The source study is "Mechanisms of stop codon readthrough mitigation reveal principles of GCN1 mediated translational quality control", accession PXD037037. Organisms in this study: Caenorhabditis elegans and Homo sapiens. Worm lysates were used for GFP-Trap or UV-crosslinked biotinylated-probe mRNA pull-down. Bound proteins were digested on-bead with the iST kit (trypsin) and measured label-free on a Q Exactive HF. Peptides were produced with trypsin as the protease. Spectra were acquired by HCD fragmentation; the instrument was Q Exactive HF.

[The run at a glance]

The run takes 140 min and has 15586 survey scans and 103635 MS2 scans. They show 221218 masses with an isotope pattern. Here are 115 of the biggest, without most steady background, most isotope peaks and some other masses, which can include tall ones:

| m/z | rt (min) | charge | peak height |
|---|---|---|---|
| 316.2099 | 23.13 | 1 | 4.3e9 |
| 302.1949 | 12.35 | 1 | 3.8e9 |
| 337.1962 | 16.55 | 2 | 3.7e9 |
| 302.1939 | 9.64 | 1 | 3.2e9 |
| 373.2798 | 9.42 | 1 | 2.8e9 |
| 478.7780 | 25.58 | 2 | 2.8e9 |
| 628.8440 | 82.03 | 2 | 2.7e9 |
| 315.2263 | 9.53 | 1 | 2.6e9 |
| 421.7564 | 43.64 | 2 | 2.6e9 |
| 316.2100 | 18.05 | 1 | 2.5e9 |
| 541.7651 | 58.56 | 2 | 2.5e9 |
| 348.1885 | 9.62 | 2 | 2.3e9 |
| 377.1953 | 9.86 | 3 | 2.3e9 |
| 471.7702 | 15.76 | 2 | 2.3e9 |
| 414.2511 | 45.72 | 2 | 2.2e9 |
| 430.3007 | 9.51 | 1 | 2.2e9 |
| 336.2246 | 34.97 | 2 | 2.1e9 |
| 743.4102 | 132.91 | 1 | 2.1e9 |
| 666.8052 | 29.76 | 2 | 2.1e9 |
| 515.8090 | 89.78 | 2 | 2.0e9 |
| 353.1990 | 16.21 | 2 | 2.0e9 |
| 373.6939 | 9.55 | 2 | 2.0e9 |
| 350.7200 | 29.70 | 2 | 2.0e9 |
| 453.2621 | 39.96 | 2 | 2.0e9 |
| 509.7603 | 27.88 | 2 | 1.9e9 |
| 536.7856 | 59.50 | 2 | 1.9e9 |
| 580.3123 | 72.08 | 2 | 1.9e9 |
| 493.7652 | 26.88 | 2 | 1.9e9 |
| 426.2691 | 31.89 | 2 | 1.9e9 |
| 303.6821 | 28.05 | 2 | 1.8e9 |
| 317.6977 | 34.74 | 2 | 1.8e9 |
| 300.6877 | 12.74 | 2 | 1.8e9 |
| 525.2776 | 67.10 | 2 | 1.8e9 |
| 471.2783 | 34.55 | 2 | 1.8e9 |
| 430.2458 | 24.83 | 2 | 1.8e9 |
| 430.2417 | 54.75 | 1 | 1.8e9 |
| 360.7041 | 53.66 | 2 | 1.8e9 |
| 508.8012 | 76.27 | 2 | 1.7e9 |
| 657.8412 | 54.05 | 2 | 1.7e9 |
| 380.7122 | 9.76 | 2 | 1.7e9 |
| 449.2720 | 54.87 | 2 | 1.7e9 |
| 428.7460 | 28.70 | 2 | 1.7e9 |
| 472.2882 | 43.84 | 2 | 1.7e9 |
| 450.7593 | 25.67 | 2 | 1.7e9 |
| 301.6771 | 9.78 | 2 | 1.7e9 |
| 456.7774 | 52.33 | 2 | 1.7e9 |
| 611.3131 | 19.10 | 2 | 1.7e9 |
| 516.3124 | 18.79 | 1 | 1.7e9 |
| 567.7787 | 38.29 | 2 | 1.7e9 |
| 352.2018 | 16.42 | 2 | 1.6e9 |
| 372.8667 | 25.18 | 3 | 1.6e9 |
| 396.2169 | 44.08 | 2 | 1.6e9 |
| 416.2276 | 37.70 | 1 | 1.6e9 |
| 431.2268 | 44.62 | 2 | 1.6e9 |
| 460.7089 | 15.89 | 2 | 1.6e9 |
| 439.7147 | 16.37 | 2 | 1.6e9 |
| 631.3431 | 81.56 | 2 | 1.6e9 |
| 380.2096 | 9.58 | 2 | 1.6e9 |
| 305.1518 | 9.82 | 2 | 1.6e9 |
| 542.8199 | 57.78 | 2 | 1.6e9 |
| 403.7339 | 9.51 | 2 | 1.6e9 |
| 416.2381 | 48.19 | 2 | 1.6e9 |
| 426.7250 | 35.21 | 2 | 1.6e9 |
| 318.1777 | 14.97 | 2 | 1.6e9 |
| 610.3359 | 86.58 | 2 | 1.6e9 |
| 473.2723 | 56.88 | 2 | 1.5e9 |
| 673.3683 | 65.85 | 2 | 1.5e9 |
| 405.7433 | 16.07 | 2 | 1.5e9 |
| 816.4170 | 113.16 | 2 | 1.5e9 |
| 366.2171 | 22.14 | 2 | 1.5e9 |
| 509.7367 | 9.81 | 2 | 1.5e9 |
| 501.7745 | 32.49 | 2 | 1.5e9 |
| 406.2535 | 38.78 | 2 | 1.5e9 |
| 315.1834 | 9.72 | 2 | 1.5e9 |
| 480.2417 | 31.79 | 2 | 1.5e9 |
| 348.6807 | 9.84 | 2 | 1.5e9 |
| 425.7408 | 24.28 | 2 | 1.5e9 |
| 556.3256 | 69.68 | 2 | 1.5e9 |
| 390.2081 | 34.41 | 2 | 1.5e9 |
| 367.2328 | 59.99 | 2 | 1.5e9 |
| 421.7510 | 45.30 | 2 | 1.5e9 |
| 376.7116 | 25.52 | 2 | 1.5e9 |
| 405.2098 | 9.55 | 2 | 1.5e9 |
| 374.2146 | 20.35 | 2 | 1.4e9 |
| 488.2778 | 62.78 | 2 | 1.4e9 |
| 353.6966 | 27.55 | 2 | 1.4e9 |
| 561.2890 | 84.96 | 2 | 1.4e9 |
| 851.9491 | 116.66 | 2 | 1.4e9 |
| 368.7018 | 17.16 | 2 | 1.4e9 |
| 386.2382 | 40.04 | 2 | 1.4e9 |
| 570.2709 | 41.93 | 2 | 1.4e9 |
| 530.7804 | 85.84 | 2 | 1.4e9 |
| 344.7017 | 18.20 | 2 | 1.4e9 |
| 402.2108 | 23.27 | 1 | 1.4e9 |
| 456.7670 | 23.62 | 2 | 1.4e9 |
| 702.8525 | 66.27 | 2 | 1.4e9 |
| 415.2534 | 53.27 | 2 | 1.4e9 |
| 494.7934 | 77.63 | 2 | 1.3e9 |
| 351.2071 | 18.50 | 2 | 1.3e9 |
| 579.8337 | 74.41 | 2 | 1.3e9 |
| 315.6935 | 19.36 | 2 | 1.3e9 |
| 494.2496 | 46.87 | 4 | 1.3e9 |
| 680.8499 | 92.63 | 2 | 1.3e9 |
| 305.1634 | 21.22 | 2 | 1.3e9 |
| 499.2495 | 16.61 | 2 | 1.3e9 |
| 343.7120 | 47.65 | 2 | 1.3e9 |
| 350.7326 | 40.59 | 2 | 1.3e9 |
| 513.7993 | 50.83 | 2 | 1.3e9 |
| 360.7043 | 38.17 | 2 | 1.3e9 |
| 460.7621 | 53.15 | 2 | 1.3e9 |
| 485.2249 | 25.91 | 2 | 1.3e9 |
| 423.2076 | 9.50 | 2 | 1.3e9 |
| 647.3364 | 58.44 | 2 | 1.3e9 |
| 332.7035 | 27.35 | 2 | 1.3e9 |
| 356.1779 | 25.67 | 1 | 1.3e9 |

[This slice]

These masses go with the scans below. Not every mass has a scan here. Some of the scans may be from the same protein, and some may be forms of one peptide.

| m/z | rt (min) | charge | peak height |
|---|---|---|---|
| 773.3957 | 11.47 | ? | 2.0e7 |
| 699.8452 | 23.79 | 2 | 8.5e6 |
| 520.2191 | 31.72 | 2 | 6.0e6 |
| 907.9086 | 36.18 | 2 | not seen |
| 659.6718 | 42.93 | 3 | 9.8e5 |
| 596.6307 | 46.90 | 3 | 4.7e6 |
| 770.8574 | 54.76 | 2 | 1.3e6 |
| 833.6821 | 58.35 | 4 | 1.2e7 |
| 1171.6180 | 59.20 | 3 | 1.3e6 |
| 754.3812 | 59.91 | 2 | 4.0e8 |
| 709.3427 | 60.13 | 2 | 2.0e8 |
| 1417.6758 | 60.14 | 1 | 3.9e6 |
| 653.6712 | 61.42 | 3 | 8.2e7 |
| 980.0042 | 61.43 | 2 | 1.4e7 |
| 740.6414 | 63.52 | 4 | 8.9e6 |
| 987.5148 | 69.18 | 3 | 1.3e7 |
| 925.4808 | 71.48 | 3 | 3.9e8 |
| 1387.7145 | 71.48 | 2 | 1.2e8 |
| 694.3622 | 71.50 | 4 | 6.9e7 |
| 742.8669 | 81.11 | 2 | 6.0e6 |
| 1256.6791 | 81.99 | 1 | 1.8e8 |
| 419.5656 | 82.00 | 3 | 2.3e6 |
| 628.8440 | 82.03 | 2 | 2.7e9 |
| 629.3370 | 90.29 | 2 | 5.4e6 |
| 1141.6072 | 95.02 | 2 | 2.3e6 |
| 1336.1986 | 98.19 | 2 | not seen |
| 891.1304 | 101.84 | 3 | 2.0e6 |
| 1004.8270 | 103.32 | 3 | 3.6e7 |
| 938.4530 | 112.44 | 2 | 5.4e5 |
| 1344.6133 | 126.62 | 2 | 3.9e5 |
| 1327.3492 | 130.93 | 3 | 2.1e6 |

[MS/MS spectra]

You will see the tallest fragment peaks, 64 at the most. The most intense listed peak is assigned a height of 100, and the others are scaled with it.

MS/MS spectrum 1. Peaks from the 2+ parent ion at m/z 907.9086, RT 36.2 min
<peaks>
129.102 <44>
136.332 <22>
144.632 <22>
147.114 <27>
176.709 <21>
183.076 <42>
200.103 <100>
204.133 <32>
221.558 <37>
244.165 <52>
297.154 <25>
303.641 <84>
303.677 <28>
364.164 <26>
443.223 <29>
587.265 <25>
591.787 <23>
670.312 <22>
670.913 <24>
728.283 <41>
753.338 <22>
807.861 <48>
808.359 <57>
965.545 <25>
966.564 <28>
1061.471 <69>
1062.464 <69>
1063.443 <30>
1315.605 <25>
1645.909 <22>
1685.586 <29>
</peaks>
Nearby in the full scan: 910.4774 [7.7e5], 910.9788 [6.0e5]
Best candidate: AQPSGPSQPHVC(cam)GFC(cam)GK isolated at M+1
Match confidence: strong, 90%
From: Zinc finger protein 48 (ZNF48, Q96MX3, Homo sapiens)
Annotation: y(1) 147.11, y(2) 204.13, y(3) 364.16, y(6) 728.28, y(9) 1061.47, y(15) 2+ 807.86, b(2) 200.10, b(3) 297.15, y(1)-H2O 129.10, b(2)-NH3 183.08, y(15) 2+ 13C 808.36

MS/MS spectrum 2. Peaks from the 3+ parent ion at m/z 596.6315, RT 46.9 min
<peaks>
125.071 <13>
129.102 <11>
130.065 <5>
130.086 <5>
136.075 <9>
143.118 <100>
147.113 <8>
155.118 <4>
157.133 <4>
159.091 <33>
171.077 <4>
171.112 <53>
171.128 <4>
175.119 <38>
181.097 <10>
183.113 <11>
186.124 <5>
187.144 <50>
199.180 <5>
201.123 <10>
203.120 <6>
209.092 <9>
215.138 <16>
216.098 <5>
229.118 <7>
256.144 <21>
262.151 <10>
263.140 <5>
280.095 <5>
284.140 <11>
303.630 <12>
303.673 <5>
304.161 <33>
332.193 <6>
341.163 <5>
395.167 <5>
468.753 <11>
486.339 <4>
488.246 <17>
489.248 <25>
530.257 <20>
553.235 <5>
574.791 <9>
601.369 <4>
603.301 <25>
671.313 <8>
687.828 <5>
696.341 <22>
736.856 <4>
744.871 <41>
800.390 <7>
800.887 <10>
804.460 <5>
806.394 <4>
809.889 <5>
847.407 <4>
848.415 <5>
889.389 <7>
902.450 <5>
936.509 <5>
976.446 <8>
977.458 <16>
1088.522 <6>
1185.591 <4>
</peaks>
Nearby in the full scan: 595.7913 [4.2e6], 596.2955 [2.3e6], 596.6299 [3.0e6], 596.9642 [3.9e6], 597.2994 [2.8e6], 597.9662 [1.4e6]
Best candidate: AVEPWGPDLHRPEER
Match confidence: very strong, 99%
From: Zinc finger protein 48 (ZNF48, Q96MX3, Homo sapiens)
Annotation: y(1) 175.12, y(2) 304.16, y(4) 530.26, y(7) 936.51, y(7) 2+ 468.75, y(9) 2+ 574.79, y(10) 2+ 603.30, y(11) 2+ 696.34, y(12) 2+ 744.87, b(2) 171.11, y(6)-NH3 806.39, y(11)-NH3 2+ 687.83, y(13)-H2O 2+ 800.39, a(2) 143.12, internal VE-CO 201.12, internal VE 229.12, internal PW-CO 256.14, internal PW 284.14, internal PWG 341.16, internal PWGPD 553.24, Imm-W 159.09, y(13)-H2O 2+ 13C 800.89

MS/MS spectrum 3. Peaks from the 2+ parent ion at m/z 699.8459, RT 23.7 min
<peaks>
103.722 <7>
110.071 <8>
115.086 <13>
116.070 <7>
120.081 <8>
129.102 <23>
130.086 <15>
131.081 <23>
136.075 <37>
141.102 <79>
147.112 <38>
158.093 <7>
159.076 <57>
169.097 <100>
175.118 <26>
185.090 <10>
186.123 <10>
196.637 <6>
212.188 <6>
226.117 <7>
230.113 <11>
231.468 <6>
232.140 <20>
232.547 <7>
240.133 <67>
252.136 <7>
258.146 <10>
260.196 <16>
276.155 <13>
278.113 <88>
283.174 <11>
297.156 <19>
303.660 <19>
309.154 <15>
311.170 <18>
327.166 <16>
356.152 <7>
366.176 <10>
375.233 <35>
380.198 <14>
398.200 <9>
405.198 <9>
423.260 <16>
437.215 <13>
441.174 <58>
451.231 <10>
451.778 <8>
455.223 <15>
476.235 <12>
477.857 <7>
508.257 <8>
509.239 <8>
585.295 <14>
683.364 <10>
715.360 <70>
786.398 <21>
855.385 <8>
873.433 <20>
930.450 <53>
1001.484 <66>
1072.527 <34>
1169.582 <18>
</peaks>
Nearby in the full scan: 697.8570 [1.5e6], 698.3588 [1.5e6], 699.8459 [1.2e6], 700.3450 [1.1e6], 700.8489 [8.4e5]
Best candidate: SAAPAAGSAPAAAEEK
Match confidence: very strong, 99%
From: Large ribosomal subunit protein P2 (RPLP2, P05387, Homo sapiens)
Annotation: y(1) 147.11, y(2) 276.16, y(3) 405.20, y(4) 476.24, y(7) 715.36, y(8) 786.40, y(9) 873.43, y(9) 2+ 437.22, y(10) 930.45, y(11) 1001.48, y(12) 1072.53, y(13) 1169.58, y(13) 2+ 585.30, b(2) 159.08, b(3) 230.11, b(4) 327.17, b(5) 398.20, y(1)-H2O 129.10, y(1)-NH3 130.09, y(2)-H2O 258.15, b(4)-H2O 309.15, b(6)-H2O 451.23, a(2) 131.08, internal AP-CO 141.10, internal AP 169.10, internal AAP 240.13, internal PAAG 297.16, internal AAPA 311.17, internal PAAGSA 455.22

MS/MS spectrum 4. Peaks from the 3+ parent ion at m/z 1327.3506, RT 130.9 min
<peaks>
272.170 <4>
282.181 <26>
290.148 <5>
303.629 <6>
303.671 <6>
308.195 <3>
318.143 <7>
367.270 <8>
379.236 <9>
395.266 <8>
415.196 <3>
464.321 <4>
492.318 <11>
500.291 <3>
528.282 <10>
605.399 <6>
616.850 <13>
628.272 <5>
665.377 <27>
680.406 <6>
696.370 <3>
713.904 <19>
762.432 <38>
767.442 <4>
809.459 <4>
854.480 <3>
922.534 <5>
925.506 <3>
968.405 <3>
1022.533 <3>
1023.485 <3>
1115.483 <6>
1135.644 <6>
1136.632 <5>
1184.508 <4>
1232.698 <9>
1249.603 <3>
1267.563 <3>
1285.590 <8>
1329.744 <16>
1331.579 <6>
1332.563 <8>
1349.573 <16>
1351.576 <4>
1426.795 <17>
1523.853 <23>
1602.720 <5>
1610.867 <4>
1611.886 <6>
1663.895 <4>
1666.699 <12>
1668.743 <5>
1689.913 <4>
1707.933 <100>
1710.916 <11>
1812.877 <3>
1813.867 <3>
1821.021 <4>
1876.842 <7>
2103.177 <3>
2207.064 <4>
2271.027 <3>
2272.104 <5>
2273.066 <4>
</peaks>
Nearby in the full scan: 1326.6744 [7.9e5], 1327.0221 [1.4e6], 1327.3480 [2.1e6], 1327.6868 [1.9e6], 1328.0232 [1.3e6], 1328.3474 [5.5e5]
Best candidate: LTHM(ox)EPQDFSFPGYPLPALIPSPPPPPLGTSPPLTPR isolated at M+2
Match confidence: very strong, 98%
From: Zinc finger protein 48 (ZNF48, Q96MX3, Homo sapiens)
Annotation: y(2) 272.17, y(6) 680.41, y(7) 767.44, y(9) 925.51, y(11) 1135.64, y(12) 1232.70, y(12) 2+ 616.85, y(13) 1329.74, y(13) 2+ 665.38, y(14) 1426.80, y(14) 2+ 713.90, y(15) 1523.85, y(15) 2+ 762.43, y(16) 1610.87, y(17) 1707.93, y(17) 2+ 854.48, y(18) 1821.02, b(5) 628.27, b(8) 968.41, b(9) 1115.48, b(11) 1349.57, b(14) 1666.70, b(16) 1876.84, y(17)-H2O 1689.91, b(10)-H2O 1184.51, b(11)-H2O 1331.58, b(11)-NH3 1332.56, b(14)-CH4SO 1602.72, internal LPA 282.18, internal PLP 308.20, internal PGY 318.14, internal LPAL 395.27, internal PGYP 415.20, internal PLPAL 492.32, internal PGYPL 528.28, internal PLPALI 605.40

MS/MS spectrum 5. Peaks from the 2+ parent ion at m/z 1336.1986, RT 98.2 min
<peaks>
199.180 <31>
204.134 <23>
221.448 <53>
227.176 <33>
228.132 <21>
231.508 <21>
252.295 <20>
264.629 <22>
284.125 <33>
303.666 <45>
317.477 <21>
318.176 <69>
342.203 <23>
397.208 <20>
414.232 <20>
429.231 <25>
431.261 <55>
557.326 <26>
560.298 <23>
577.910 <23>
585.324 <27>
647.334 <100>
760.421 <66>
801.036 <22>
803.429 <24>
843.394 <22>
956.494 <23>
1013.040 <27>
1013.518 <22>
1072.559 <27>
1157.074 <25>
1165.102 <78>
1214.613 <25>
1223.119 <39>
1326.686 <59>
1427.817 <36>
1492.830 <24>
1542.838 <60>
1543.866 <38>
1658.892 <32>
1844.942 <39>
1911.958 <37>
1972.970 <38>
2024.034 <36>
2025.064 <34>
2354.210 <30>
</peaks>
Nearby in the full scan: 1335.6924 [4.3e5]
Best candidate: ILDSVGIEADDDRLNK(cm)VISELNGK
Match confidence: very weak, 35%
From: Large ribosomal subunit protein P2 (RPLP2, P05387, Homo sapiens), if the peptide is right
Annotation: y(2) 204.13, y(3) 318.18, y(4) 431.26, y(5) 560.30, y(6) 647.33, y(7) 760.42, y(13) 1543.87, y(14) 1658.89, y(16) 1844.94, y(19) 2+ 1072.56, y(22) 2+ 1223.12, b(2) 227.18, b(3) 342.20, b(4) 429.23, b(6) 585.32, b(10) 1013.52, b(17) 1911.96, b(17) 2+ 956.49, b(18) 2025.06, b(18) 2+ 1013.04, b(21) 2354.21, y(4)-NH3 414.23, y(21)-NH3 2+ 1157.07, y(22)-NH3 2+ 1214.61, a(2) 199.18

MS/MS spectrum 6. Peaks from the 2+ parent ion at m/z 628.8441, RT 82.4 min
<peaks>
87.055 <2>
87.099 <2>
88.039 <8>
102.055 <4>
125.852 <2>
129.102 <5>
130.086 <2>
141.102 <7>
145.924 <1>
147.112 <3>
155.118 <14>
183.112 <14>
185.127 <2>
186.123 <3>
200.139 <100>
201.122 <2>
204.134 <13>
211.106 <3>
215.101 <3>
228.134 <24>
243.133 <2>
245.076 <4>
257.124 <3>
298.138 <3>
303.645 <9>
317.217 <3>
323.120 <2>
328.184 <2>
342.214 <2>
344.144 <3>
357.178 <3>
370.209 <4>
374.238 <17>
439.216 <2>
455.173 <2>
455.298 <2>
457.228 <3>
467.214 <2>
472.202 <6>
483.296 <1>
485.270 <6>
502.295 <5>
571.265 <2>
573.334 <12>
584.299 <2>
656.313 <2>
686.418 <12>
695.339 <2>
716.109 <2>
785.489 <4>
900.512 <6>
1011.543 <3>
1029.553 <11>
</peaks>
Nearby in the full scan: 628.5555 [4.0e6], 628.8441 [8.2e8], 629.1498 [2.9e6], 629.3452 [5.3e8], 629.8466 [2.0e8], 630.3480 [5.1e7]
Best candidate: NIEDVIAQGIGK
Match confidence: very strong, 99%
From: Large ribosomal subunit protein P2 (RPLP2, P05387, Homo sapiens)
Annotation: y(1) 147.11, y(2) 204.13, y(3) 317.22, y(4) 374.24, y(5) 502.30, y(6) 573.33, y(7) 686.42, y(8) 785.49, y(9) 900.51, y(10) 1029.55, b(2) 228.13, b(3) 357.18, b(4) 472.20, b(5) 571.27, y(1)-H2O 129.10, y(1)-NH3 130.09, y(2)-H2O 186.12, y(5)-NH3 485.27, y(10)-H2O 1011.54, b(2)-NH3 211.11, b(4)-NH3 455.17, a(1) 87.06, a(2) 200.14, internal IA 185.13, internal DV 215.10, internal IE 243.13, internal ED 245.08, internal AQG 257.12, internal DVI 328.18, internal EDV 344.14, internal IAQG 370.21, internal IEDV 457.23, Imm-D 88.04, Imm-E 102.06

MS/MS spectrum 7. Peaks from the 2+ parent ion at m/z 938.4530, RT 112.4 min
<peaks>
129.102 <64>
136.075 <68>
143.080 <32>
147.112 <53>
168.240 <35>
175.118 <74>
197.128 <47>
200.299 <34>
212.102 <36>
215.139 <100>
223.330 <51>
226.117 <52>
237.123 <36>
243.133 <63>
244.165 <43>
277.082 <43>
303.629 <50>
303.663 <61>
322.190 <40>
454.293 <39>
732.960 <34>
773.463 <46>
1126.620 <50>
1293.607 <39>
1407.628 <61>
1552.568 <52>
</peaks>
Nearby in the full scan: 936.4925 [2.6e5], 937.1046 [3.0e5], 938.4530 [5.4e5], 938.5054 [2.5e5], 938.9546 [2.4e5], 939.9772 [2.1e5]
Best candidate: unidentified

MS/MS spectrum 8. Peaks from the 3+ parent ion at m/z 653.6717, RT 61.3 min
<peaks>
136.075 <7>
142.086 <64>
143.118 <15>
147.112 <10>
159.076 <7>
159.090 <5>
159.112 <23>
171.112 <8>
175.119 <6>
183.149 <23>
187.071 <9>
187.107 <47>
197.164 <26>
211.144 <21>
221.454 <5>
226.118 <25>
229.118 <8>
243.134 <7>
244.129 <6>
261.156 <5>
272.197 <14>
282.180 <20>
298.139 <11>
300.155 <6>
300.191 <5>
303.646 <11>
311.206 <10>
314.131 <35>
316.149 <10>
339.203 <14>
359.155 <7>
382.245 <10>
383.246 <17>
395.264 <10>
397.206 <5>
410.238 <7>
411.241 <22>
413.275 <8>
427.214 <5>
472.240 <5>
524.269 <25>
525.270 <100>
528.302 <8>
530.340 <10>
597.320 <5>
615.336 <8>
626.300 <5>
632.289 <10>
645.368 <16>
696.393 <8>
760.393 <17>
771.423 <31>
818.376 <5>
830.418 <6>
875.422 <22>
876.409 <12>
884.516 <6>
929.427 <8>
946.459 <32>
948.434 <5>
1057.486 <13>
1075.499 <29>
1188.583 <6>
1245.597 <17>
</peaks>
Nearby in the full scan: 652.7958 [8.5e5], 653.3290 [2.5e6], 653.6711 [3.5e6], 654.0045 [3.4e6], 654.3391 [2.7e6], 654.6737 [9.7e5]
Best candidate: K(cm)ILDSVGIEADDDRLNK
Match confidence: moderate, 75%
From: Large ribosomal subunit protein P2 (RPLP2, P05387, Homo sapiens), if the peptide is right
Annotation: y(1) 147.11, y(2) 261.16, y(4) 530.34, y(5) 645.37, y(6) 760.39, y(7) 875.42, y(8) 946.46, y(9) 1075.50, y(10) 1188.58, y(11) 1245.60, y(15) 2+ 830.42, b(2) 300.19, b(3) 413.28, b(4) 528.30, b(5) 615.34, b(7) 771.42, b(8) 884.52, y(2)-NH3 244.13, y(8)-NH3 929.43, y(9)-H2O 1057.49, b(2)-H2O 282.18, b(2)-NH3 2+ 142.09, b(3)-H2O 395.26, b(5)-H2O 597.32, b(6)-H2O 696.39, a(1) 159.11, a(2) 272.20, internal GI-CO 143.12, internal AD-CO 159.08, internal GI 171.11, internal AD 187.07, internal SV 187.11, internal LD 229.12, internal IE 243.13, internal LDS-H2O 298.14, internal GIE 300.16, internal LDS 316.15, internal DSVG 359.16

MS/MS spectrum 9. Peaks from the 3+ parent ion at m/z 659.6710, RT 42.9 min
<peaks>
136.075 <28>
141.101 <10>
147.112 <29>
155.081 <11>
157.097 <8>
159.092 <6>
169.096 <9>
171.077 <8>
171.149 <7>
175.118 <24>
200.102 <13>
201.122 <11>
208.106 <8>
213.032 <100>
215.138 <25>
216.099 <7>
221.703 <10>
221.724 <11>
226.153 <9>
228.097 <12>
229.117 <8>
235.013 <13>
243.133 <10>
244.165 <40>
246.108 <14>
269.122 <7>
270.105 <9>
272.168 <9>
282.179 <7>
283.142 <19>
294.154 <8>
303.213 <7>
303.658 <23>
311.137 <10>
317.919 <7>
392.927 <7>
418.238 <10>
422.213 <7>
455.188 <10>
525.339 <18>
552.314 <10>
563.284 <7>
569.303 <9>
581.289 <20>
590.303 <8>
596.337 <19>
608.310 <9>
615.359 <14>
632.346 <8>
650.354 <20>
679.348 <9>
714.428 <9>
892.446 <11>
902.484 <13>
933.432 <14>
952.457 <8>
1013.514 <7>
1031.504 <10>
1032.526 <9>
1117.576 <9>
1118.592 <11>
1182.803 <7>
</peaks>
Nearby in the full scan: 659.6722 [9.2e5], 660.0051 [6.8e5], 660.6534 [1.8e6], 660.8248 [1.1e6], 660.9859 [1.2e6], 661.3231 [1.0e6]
Best candidate: GVHQSVATDGPSSTQPALPK
Match confidence: strong, 90%
From: NADH dehydrogenase [ubiquinone] iron-sulfur protein 7, mitochondrial (NDUFS7, O75251, Homo sapiens)
Annotation: y(1) 147.11, y(2) 244.17, y(5) 525.34, b(2) 157.10, b(3) 294.15, b(4) 422.21, b(6) 608.31, b(7) 679.35, b(10) 952.46, y(2)-H2O 226.15, b(6)-H2O 590.30

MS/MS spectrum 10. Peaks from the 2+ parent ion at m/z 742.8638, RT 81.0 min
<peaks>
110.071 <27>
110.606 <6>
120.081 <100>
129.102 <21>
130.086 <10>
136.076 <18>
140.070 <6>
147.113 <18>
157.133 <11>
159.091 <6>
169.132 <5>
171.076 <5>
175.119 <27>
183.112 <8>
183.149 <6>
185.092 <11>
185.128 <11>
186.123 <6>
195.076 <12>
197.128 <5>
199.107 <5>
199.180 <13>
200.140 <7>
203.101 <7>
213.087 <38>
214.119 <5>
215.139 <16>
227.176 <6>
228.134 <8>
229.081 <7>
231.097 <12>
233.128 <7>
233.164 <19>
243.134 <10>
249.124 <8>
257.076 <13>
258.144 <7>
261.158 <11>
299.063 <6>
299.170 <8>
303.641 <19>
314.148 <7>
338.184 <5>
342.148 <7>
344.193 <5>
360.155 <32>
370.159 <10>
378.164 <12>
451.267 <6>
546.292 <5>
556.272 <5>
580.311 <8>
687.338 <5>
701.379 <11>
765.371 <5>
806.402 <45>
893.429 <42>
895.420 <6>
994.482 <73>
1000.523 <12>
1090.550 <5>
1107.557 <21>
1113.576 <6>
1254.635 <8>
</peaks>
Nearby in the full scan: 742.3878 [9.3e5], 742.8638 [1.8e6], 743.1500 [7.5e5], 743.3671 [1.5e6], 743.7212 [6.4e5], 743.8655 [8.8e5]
Best candidate: ETFLTSPEELYR
Match confidence: very strong, 99%
From: Activator of 90 kDa heat shock protein ATPase homolog 1 (AHSA1, O95433, Homo sapiens)
Annotation: y(1) 175.12, y(2) 338.18, y(3) 451.27, y(4) 580.31, y(6) 806.40, y(7) 893.43, y(8) 994.48, y(9) 1107.56, y(10) 1254.64, b(2) 231.10, b(3) 378.16, y(9)-NH3 1090.55, b(2)-H2O 213.09, b(3)-H2O 360.16, a(2) 203.10, internal SP 185.09, internal LT-H2O 197.13, internal LT 215.14, internal FL-CO 233.16, internal EL 243.13, internal TF 249.12, internal FL 261.16, Imm-F 120.08, Imm-Y 136.08

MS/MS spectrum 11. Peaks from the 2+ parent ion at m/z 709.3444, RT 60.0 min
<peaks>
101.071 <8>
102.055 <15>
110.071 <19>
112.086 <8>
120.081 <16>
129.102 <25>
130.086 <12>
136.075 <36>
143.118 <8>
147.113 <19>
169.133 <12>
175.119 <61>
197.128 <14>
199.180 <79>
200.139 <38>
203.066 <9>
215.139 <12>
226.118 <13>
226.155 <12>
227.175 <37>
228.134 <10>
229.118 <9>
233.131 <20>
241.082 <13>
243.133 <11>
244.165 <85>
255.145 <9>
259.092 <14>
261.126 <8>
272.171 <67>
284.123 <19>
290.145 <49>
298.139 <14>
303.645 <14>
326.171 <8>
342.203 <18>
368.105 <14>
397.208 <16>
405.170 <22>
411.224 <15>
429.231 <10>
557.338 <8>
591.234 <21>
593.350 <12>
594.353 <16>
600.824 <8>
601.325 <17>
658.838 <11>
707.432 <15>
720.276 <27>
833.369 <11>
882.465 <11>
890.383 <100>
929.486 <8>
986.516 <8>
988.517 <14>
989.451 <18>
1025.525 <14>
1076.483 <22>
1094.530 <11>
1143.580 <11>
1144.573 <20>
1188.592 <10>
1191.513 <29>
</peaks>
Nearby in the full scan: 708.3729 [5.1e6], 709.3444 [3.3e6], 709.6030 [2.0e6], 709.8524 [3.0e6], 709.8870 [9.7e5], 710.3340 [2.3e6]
Best candidate: ILDSVGIEADDDR
Match confidence: very strong, 99%
From: Large ribosomal subunit protein P2 (RPLP2, P05387, Homo sapiens)
Annotation: y(1) 175.12, y(2) 290.15, y(3) 405.17, y(5) 591.23, y(6) 720.28, y(7) 833.37, y(8) 890.38, y(9) 989.45, y(10) 1076.48, y(11) 1191.51, b(2) 227.18, b(3) 342.20, b(4) 429.23, b(4)-H2O 411.22, a(2) 199.18, Imm-E 102.06, Imm-R-NH3 112.09

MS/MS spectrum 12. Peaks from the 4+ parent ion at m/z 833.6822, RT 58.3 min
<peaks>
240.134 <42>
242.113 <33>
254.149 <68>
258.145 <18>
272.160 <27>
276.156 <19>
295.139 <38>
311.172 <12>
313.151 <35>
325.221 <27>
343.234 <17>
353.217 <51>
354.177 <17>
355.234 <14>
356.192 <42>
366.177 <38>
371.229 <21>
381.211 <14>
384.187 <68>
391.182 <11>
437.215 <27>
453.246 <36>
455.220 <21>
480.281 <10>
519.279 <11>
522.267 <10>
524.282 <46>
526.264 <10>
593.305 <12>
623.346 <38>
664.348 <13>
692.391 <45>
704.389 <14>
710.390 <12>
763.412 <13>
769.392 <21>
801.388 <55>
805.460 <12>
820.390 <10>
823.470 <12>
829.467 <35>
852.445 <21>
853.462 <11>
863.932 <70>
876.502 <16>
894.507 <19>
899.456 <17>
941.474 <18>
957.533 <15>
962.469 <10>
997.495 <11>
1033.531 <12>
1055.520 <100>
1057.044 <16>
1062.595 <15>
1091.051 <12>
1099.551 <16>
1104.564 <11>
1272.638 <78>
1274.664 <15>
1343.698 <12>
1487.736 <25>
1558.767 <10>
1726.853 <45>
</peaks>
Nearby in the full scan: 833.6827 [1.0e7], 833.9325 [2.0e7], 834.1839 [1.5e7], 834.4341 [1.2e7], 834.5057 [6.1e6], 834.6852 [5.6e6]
Best candidate: LASVPAGGAVAVSAAPGSAAPAAGSAPAAAEEK(cam)KDEK
Match confidence: moderate, 80%
Other contenders: LASVPAGGAVAVSAAPGSAAPAAGSAPAAAEEKK(cam)DEK, very weak, 10%
From: Large ribosomal subunit protein P2 (RPLP2, P05387, Homo sapiens)
Annotation (best match): y(2) 276.16, y(3) 391.18, y(4) 519.28, y(5) 704.39, y(7) 962.47, y(8) 1033.53, y(9) 1104.56, y(11) 1272.64, y(12) 1343.70, y(14) 1487.74, y(15) 1558.77, y(17) 1726.85, y(17) 2+ 863.93, y(18) 2+ 899.46, y(22) 2+ 1055.52, y(23) 2+ 1091.05, b(3) 272.16, b(4) 371.23, b(10) 823.47, b(11) 894.51, y(2)-H2O 258.15, b(3)-H2O 254.15, b(4)-H2O 353.22, b(10)-H2O 805.46, b(11)-H2O 876.50, b(13)-H2O 1062.60, a(4) 343.23, internal AAP 240.13, internal PGS 242.11, internal AAPA 311.17, internal APGS 313.15, internal PAGGA 354.18, internal PGSAA 384.19, internal PAGGAV 453.25

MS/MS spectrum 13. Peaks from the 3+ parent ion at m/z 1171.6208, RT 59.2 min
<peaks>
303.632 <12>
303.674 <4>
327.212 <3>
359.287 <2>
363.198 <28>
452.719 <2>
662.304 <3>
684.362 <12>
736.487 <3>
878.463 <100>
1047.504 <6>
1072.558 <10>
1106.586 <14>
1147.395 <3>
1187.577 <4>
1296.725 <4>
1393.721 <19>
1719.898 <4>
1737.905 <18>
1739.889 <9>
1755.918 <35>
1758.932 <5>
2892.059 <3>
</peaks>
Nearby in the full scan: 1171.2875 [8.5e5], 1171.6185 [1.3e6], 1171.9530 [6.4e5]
Best candidate: no peptide assigned

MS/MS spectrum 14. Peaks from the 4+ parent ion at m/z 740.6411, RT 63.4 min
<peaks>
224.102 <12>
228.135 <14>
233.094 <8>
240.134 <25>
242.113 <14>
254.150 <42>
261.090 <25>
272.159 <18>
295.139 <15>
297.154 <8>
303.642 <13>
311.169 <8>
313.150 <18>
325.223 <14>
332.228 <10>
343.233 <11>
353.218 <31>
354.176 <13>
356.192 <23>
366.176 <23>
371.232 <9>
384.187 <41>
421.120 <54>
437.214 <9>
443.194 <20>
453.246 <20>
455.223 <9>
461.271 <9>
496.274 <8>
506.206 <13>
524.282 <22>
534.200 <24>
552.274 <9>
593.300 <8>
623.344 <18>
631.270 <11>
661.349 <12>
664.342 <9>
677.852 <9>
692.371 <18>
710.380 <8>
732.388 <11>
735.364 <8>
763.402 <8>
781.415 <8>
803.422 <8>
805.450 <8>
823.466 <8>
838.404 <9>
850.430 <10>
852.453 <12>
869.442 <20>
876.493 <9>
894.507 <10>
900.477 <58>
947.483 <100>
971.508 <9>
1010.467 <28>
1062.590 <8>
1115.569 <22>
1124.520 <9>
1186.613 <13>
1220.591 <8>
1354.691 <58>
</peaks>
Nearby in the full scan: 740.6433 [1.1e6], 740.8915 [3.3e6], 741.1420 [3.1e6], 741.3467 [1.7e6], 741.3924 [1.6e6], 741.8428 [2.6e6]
Best candidate: LASVPAGGAVAVSAAPGSAAPAAGSAPAAAEEK(cam)K
Match confidence: very weak, 35%
From: Large ribosomal subunit protein P2 (RPLP2, P05387, Homo sapiens), if the peptide is right
Annotation: y(2) 332.23, y(3) 461.27, y(5) 661.35, y(6) 732.39, y(7) 803.42, y(8) 900.48, y(9) 971.51, y(11) 1115.57, y(12) 1186.61, y(14) 1354.69, y(14) 2+ 677.85, y(19) 2+ 869.44, b(3) 272.16, b(4) 371.23, b(10) 823.47, b(11) 894.51, b(3)-H2O 254.15, b(4)-H2O 353.22, b(10)-H2O 805.45, b(11)-H2O 876.49, b(13)-H2O 1062.59, a(4) 343.23, internal PGS-H2O 224.10, internal GAV 228.14, internal AAP 240.13, internal PGS 242.11, internal AAPG 297.15, internal AAPA 311.17, internal APGS 313.15, internal PAGGA 354.18, internal PGSAA 384.19, internal PAGGAV 453.25, internal PAAGSA 455.22

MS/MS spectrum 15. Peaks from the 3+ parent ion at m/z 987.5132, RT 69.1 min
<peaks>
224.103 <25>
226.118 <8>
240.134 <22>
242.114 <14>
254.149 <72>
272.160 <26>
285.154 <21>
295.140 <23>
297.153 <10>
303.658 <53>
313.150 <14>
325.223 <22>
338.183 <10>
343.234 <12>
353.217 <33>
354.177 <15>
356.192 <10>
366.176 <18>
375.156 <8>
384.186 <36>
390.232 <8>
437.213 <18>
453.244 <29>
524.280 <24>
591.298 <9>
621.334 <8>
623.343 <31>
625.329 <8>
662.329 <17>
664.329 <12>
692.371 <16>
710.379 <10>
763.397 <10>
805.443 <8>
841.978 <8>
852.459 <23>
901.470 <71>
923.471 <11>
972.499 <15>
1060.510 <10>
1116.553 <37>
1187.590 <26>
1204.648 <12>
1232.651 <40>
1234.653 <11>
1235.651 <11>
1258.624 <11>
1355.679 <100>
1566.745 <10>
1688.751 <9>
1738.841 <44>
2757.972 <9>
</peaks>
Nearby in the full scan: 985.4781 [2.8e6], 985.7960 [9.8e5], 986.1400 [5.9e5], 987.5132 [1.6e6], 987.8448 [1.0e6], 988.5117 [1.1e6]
Best candidate: LASVPAGGAVAVSAAPGSAAPAAGSAPAAAEEK(cm)K
Match confidence: very weak, 35%
From: Large ribosomal subunit protein P2 (RPLP2, P05387, Homo sapiens), if the peptide is right
Annotation: y(4) 591.30, y(5) 662.33, y(8) 901.47, y(9) 972.50, y(11) 1116.55, y(12) 1187.59, y(13) 1258.62, y(14) 1355.68, b(3) 272.16, b(3)-H2O 254.15, b(4)-H2O 353.22, internal PGS-H2O 224.10, internal PAG 226.12, internal AAP 240.13, internal PGS 242.11, internal GGAV 285.15, internal AAPG 297.15, internal APGS 313.15, internal PAGGA 354.18, internal PGSAA 384.19, internal PAGGAV 453.24

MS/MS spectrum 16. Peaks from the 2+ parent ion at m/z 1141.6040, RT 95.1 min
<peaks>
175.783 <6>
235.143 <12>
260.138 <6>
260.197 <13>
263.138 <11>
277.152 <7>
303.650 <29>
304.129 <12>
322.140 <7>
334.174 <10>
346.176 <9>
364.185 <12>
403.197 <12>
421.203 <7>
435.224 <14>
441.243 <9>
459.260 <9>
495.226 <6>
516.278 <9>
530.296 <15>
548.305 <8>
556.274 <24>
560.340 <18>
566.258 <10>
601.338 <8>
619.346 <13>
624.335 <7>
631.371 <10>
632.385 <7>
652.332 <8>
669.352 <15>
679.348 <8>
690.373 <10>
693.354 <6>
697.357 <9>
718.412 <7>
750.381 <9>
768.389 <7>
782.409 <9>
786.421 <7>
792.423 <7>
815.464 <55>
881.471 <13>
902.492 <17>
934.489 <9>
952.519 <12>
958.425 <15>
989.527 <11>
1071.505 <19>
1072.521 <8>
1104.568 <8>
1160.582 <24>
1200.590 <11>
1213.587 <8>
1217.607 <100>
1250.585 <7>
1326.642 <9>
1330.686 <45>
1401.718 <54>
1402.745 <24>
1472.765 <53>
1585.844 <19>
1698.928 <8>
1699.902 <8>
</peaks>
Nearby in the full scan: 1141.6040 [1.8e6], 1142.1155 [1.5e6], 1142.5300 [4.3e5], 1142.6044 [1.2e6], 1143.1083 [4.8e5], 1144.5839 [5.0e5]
Best candidate: YVASYLLAALGGNSSPSAK(cam)DIK
Match confidence: moderate, 75%
From: Large ribosomal subunit protein P2 (RPLP2, P05387, Homo sapiens), if the peptide is right
Annotation: y(2) 260.20, y(4) 560.34, y(5) 631.37, y(6) 718.41, y(7) 815.46, y(8) 902.49, y(9) 989.53, y(11) 1160.58, y(12) 1217.61, y(13) 1330.69, y(14) 1401.72, y(15) 1472.77, y(16) 1585.84, y(17) 1698.93, b(2) 263.14, b(3) 334.17, b(4) 421.20, b(6) 697.36, b(8) 881.47, b(9) 952.52, y(12)-NH3 1200.59, b(4)-H2O 403.20, b(5)-H2O 566.26, b(6)-H2O 679.35, b(7)-H2O 792.42, b(9)-H2O 934.49, a(2) 235.14, internal YL 277.15, internal ASY-H2O 304.13, internal ASY 322.14, internal SYL-H2O 346.18, internal SYL 364.19, internal ASYL 435.22, internal PSAK(cam) 441.24, internal PSAK(cam)D 556.27, internal PSAK(cam)DI 669.35

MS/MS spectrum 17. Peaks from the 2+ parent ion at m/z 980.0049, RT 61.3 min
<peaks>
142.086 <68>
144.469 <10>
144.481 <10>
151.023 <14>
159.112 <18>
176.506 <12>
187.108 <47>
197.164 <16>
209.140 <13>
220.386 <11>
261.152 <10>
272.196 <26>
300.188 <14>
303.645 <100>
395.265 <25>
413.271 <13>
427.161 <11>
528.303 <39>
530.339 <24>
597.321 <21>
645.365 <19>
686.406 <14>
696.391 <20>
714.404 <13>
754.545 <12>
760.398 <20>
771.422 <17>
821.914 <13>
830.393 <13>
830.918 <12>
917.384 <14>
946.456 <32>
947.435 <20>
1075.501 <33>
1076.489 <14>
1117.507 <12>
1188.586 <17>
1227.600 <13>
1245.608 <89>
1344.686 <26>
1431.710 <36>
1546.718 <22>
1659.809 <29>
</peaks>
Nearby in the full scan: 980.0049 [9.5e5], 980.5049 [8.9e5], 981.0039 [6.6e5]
Best candidate: K(cm)ILDSVGIEADDDRLNK
Match confidence: moderate, 75%
From: Large ribosomal subunit protein P2 (RPLP2, P05387, Homo sapiens), if the peptide is right
Annotation: y(2) 261.15, y(4) 530.34, y(5) 645.37, y(6) 760.40, y(8) 946.46, y(9) 1075.50, y(10) 1188.59, y(11) 1245.61, y(12) 1344.69, y(13) 1431.71, y(14) 1546.72, y(15) 1659.81, b(2) 300.19, b(3) 413.27, b(4) 528.30, b(6) 714.40, b(7) 771.42, y(11)-H2O 1227.60, y(15)-NH3 2+ 821.91, b(3)-H2O 395.27, b(5)-H2O 597.32, b(6)-H2O 696.39, a(1) 159.11, a(2) 272.20, a(6) 686.41, internal SV 187.11

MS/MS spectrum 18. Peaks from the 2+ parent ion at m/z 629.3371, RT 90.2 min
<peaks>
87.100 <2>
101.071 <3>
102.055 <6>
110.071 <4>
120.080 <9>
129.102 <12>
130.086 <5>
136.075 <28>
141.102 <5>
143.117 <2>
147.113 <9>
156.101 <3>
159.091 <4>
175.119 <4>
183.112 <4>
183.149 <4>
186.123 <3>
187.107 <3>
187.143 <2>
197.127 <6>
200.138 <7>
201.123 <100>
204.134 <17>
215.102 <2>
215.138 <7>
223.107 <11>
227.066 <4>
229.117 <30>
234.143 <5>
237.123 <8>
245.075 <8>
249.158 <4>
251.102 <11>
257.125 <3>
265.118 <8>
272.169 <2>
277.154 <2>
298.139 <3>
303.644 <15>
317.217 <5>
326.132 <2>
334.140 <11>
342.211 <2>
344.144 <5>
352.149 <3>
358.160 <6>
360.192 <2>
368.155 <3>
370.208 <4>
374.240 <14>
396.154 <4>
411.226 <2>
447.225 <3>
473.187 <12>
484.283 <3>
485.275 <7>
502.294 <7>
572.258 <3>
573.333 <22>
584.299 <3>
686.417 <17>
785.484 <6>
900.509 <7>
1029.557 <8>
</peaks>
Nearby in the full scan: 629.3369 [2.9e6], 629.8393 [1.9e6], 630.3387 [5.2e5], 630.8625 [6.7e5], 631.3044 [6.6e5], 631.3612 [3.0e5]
Against scan 6, the neutral mass is about 0.99 Da heavier. Shared peaks include scan 6's y(3), y(4), y(5), y(6), y(7), y(8), y(9) and y(10). Moved by the same mass: that scan's b(2) to 229.12, b(3) to 358.16, b(4) to 473.19, b(5) to 572.26.
Best candidate: N(deam)IEDVIAQGIGK
Match confidence: very strong, 99%
From: Large ribosomal subunit protein P2 (RPLP2, P05387, Homo sapiens)
Annotation: y(1) 147.11, y(2) 204.13, y(3) 317.22, y(4) 374.24, y(5) 502.29, y(6) 573.33, y(7) 686.42, y(8) 785.48, y(9) 900.51, y(10) 1029.56, b(2) 229.12, b(3) 358.16, b(4) 473.19, b(5) 572.26, y(1)-H2O 129.10, y(1)-NH3 130.09, y(2)-H2O 186.12, y(2)-NH3 187.11, y(5)-NH3 485.28, a(2) 201.12, internal DV 215.10, internal ED-H2O 227.07, internal ED 245.08, internal AQG 257.13, internal EDV-H2O 326.13, internal EDV 344.14, internal IAQG 370.21, Imm-Q 101.07, Imm-E 102.06

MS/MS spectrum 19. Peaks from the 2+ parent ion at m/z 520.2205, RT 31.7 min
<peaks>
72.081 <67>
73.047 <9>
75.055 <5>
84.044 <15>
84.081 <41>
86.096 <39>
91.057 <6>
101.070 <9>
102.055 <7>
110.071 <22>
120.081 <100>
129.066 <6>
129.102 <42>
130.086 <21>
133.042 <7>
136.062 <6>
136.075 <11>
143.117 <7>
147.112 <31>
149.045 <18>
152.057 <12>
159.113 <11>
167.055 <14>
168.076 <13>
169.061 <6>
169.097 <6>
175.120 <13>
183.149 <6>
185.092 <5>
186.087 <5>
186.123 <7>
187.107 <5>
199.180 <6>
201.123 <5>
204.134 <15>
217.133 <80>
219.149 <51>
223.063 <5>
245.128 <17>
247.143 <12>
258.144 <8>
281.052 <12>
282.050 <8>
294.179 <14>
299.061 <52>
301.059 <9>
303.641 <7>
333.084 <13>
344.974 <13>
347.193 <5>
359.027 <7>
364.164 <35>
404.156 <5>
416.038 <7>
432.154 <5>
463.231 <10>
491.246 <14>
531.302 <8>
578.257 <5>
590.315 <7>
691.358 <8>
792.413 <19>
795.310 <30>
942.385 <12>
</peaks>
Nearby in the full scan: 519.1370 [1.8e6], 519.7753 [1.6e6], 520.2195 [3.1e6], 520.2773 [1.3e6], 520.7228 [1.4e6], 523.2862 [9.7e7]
Best candidate: PFGC(cam)DVC(cam)GK
Match confidence: very strong, 99%
From: Zinc finger protein 48 (ZNF48, Q96MX3, Homo sapiens)
Annotation: y(1) 147.11, y(2) 204.13, y(3) 364.16, y(4) 463.23, y(5) 578.26, y(7) 795.31, y(8) 942.39, b(2) 245.13, y(1)-H2O 129.10, y(1)-NH3 130.09, y(2)-H2O 186.12, y(2)-NH3 187.11, a(2) 217.13, internal GC(cam)D 333.08, internal GC(cam)DV 432.15, Imm-V 72.08, Imm-K-NH3 84.08, Imm-F 120.08, Imm-C(cam) 133.04

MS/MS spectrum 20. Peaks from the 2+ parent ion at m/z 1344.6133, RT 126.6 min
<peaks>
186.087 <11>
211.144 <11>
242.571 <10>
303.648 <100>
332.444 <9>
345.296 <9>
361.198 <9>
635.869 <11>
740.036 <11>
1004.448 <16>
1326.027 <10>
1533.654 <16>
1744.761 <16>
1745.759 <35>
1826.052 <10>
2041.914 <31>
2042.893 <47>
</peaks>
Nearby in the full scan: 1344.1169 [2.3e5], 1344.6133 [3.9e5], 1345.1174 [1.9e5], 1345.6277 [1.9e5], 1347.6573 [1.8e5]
Best candidate: GQELAFPLSPDWQ(deam)VDYESYTWR
Match confidence: moderate, 80%
From: Elongation factor 1-gamma (EEF1G, P26641, Homo sapiens), if the peptide is right
Annotation: y(2) 361.20, y(7) 1004.45, y(11) 1533.65, y(13) 1745.76, y(16) 2042.89, b(2) 186.09

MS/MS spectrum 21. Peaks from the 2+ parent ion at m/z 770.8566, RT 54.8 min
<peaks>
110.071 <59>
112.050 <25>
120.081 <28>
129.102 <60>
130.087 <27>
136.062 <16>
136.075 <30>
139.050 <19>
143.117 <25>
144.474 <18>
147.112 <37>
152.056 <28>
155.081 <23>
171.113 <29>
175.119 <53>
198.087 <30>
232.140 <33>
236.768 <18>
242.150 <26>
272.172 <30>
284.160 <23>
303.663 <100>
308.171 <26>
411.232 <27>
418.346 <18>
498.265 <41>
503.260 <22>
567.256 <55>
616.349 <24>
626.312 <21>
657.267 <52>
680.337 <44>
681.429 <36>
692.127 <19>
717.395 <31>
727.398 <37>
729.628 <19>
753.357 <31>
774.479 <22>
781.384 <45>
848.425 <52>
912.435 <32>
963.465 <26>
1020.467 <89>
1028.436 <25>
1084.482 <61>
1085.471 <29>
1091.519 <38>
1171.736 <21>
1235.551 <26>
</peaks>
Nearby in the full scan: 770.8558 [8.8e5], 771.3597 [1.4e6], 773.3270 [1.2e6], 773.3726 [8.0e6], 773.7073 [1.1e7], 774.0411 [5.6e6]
Best candidate: AGLGSAGDMTLSM(ox)TGR
Match confidence: very strong, 99%
From: Coiled-coil domain-containing protein 9 (CCDC9, Q9Y3X0, Homo sapiens)
Annotation: y(1) 175.12, y(2) 232.14, y(5) 567.26, y(6) 680.34, y(7) 781.38, y(8) 912.44, y(10) 1084.48, b(3) 242.15, y(5)-CH4SO 503.26, y(8)-CH4SO 848.43, y(11)-CH4SO 1091.52

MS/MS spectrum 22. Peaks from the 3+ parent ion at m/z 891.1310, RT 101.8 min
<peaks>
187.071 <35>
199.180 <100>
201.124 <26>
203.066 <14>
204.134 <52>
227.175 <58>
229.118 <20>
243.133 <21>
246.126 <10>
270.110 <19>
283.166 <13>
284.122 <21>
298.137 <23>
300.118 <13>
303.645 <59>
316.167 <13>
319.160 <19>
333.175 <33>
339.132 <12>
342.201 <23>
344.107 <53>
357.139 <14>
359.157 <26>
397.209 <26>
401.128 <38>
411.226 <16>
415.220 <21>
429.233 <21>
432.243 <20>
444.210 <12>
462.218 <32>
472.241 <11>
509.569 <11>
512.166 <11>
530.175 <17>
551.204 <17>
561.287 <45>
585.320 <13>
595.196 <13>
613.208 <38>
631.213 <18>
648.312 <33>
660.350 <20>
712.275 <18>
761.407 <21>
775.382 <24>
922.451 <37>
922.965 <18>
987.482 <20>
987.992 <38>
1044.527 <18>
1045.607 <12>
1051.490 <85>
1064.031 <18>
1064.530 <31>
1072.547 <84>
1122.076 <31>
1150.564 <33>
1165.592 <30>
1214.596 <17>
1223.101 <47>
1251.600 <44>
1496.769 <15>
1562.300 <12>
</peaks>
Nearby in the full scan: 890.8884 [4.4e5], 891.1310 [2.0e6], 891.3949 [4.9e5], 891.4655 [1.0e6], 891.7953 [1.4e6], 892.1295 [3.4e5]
Best candidate: ILDSVGIEADDDRLNK(cm)VISELNGK
Match confidence: very weak, 25%
From: Large ribosomal subunit protein P2 (RPLP2, P05387, Homo sapiens), if the peptide is right
Annotation: y(2) 204.13, y(16) 2+ 922.97, y(17) 2+ 987.48, y(19) 2+ 1072.55, y(20) 2+ 1122.08, y(21) 2+ 1165.59, y(22) 2+ 1223.10, b(2) 227.18, b(3) 342.20, b(4) 429.23, b(6) 585.32, y(19)-NH3 2+ 1064.03, y(22)-NH3 2+ 1214.60, b(4)-H2O 411.23, a(2) 199.18, internal DSVG 359.16, internal LDSV 415.22, internal SELN 444.21, y(17) 2+ 13C 987.99, y(19)-NH3 2+ 13C 1064.53

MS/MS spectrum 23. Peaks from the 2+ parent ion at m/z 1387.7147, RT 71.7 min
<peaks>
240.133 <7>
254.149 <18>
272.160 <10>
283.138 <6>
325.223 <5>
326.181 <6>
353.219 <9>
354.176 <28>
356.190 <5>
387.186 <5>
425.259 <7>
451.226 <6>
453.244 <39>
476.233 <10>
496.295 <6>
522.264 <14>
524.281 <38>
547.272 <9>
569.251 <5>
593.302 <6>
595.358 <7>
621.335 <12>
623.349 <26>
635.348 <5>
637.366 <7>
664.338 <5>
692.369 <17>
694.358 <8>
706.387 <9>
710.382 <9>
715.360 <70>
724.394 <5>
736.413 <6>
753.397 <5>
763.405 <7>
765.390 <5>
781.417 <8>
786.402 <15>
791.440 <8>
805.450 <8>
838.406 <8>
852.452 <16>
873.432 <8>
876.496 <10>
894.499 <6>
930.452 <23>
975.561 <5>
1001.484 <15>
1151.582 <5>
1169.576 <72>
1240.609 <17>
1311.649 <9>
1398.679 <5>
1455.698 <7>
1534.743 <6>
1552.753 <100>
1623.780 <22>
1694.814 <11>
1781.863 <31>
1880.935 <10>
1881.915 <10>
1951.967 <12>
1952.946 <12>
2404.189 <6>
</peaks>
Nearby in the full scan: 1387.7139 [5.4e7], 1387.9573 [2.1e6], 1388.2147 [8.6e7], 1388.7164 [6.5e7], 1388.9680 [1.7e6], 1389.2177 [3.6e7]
Compared with scan 3, the neutral mass is about 1375.74 Da heavier. The peaks in common include scan 3's y(4), y(7), y(8), y(9), y(10), y(11) and y(13).
Best candidate: LASVPAGGAVAVSAAPGSAAPAAGSAPAAAEEK
Match confidence: very strong, 99%
From: Large ribosomal subunit protein P2 (RPLP2, P05387, Homo sapiens)
Annotation: y(4) 476.23, y(5) 547.27, y(7) 715.36, y(8) 786.40, y(9) 873.43, y(10) 930.45, y(11) 1001.48, y(13) 1169.58, y(14) 1240.61, y(15) 1311.65, y(16) 1398.68, y(17) 1455.70, y(18) 1552.75, y(19) 1623.78, y(20) 1694.81, y(21) 1781.86, y(22) 1880.94, y(23) 1951.97, y(29) 2404.19, b(3) 272.16, b(9) 724.39, b(11) 894.50, y(3)-H2O 387.19, y(18)-H2O 1534.74, b(3)-H2O 254.15, b(4)-H2O 353.22, b(8)-H2O 635.35, b(9)-H2O 706.39, b(10)-H2O 805.45, b(11)-H2O 876.50, b(12)-H2O 975.56, internal AAP 240.13, internal PAGG 283.14, internal PAGGA 354.18, internal PAGGAV 453.24, internal PAAAEE 569.25

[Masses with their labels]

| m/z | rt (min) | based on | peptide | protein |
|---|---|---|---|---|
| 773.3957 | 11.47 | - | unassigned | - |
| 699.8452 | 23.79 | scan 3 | SAAPAAGSAPAAAEEK | RPLP2 |
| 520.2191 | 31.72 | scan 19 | PFGC(cam)DVC(cam)GK | ZNF48 |
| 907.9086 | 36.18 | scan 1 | AQPSGPSQPHVC(cam)GFC(cam)GK isolated at M+1 | ZNF48 |
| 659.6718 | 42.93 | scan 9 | GVHQSVATDGPSSTQPALPK | NDUFS7 |
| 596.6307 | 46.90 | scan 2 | AVEPWGPDLHRPEER | ZNF48 |
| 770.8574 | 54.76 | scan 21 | AGLGSAGDMTLSM(ox)TGR | CCDC9 |
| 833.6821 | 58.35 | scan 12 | LASVPAGGAVAVSAAPGSAAPAAGSAPAAAEEK(cam)KDEK (site uncertain) | RPLP2 |
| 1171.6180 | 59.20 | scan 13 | unassigned | - |
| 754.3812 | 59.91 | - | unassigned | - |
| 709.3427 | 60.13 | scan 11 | ILDSVGIEADDDR | RPLP2 |
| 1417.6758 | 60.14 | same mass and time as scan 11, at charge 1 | ILDSVGIEADDDR | RPLP2 |
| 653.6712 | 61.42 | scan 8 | K(cm)ILDSVGIEADDDRLNK (uncertain) | RPLP2, if the peptide is right |
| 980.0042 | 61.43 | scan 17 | K(cm)ILDSVGIEADDDRLNK (uncertain) | RPLP2, if the peptide is right |
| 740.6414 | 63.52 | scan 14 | LASVPAGGAVAVSAAPGSAAPAAGSAPAAAEEK(cam)K (only a guess) | RPLP2, if the peptide is right |
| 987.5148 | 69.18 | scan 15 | LASVPAGGAVAVSAAPGSAAPAAGSAPAAAEEK(cm)K (only a guess) | RPLP2, if the peptide is right |
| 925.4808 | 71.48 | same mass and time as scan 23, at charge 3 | LASVPAGGAVAVSAAPGSAAPAAGSAPAAAEEK | RPLP2 |
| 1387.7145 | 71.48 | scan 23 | LASVPAGGAVAVSAAPGSAAPAAGSAPAAAEEK | RPLP2 |
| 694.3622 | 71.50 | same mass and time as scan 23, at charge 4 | LASVPAGGAVAVSAAPGSAAPAAGSAPAAAEEK | RPLP2 |
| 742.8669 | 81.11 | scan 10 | ETFLTSPEELYR | AHSA1 |
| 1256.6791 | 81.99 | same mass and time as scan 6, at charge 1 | NIEDVIAQGIGK | RPLP2 |
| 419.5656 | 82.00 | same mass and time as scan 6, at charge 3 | NIEDVIAQGIGK | RPLP2 |
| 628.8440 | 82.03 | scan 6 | NIEDVIAQGIGK | RPLP2 |
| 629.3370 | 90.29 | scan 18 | N(deam)IEDVIAQGIGK | RPLP2 |
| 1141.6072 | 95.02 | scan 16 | YVASYLLAALGGNSSPSAK(cam)DIK (uncertain) | RPLP2, if the peptide is right |
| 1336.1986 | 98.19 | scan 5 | ILDSVGIEADDDRLNK(cm)VISELNGK (only a guess) | RPLP2, if the peptide is right |
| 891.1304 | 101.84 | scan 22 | ILDSVGIEADDDRLNK(cm)VISELNGK (only a guess) | RPLP2, if the peptide is right |
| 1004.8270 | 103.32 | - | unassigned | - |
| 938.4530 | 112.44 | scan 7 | unassigned | - |
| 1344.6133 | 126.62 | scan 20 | GQELAFPLSPDWQ(deam)VDYESYTWR (uncertain) | EEF1G, if the peptide is right |
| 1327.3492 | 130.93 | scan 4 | LTHM(ox)EPQDFSFPGYPLPALIPSPPPPPLGTSPPLTPR isolated at M+2 | ZNF48 |

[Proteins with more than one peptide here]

- Scans 1, 2, 4 and 19: 4 peptides of Zinc finger protein 48 (ZNF48, Q96MX3, Homo sapiens). These scans cover residues 4-18, 302-310, 379-415 and 534-550 of its 618 residues.
- Scans 3, 6, 11, 12, 18 and 23: 5 peptides of Large ribosomal subunit protein P2 (RPLP2, P05387, Homo sapiens). These scans cover residues 26-38 and 50-98 of its 115 residues. Scans 5, 8, 14, 15, 16, 17 and 22 may belong here too.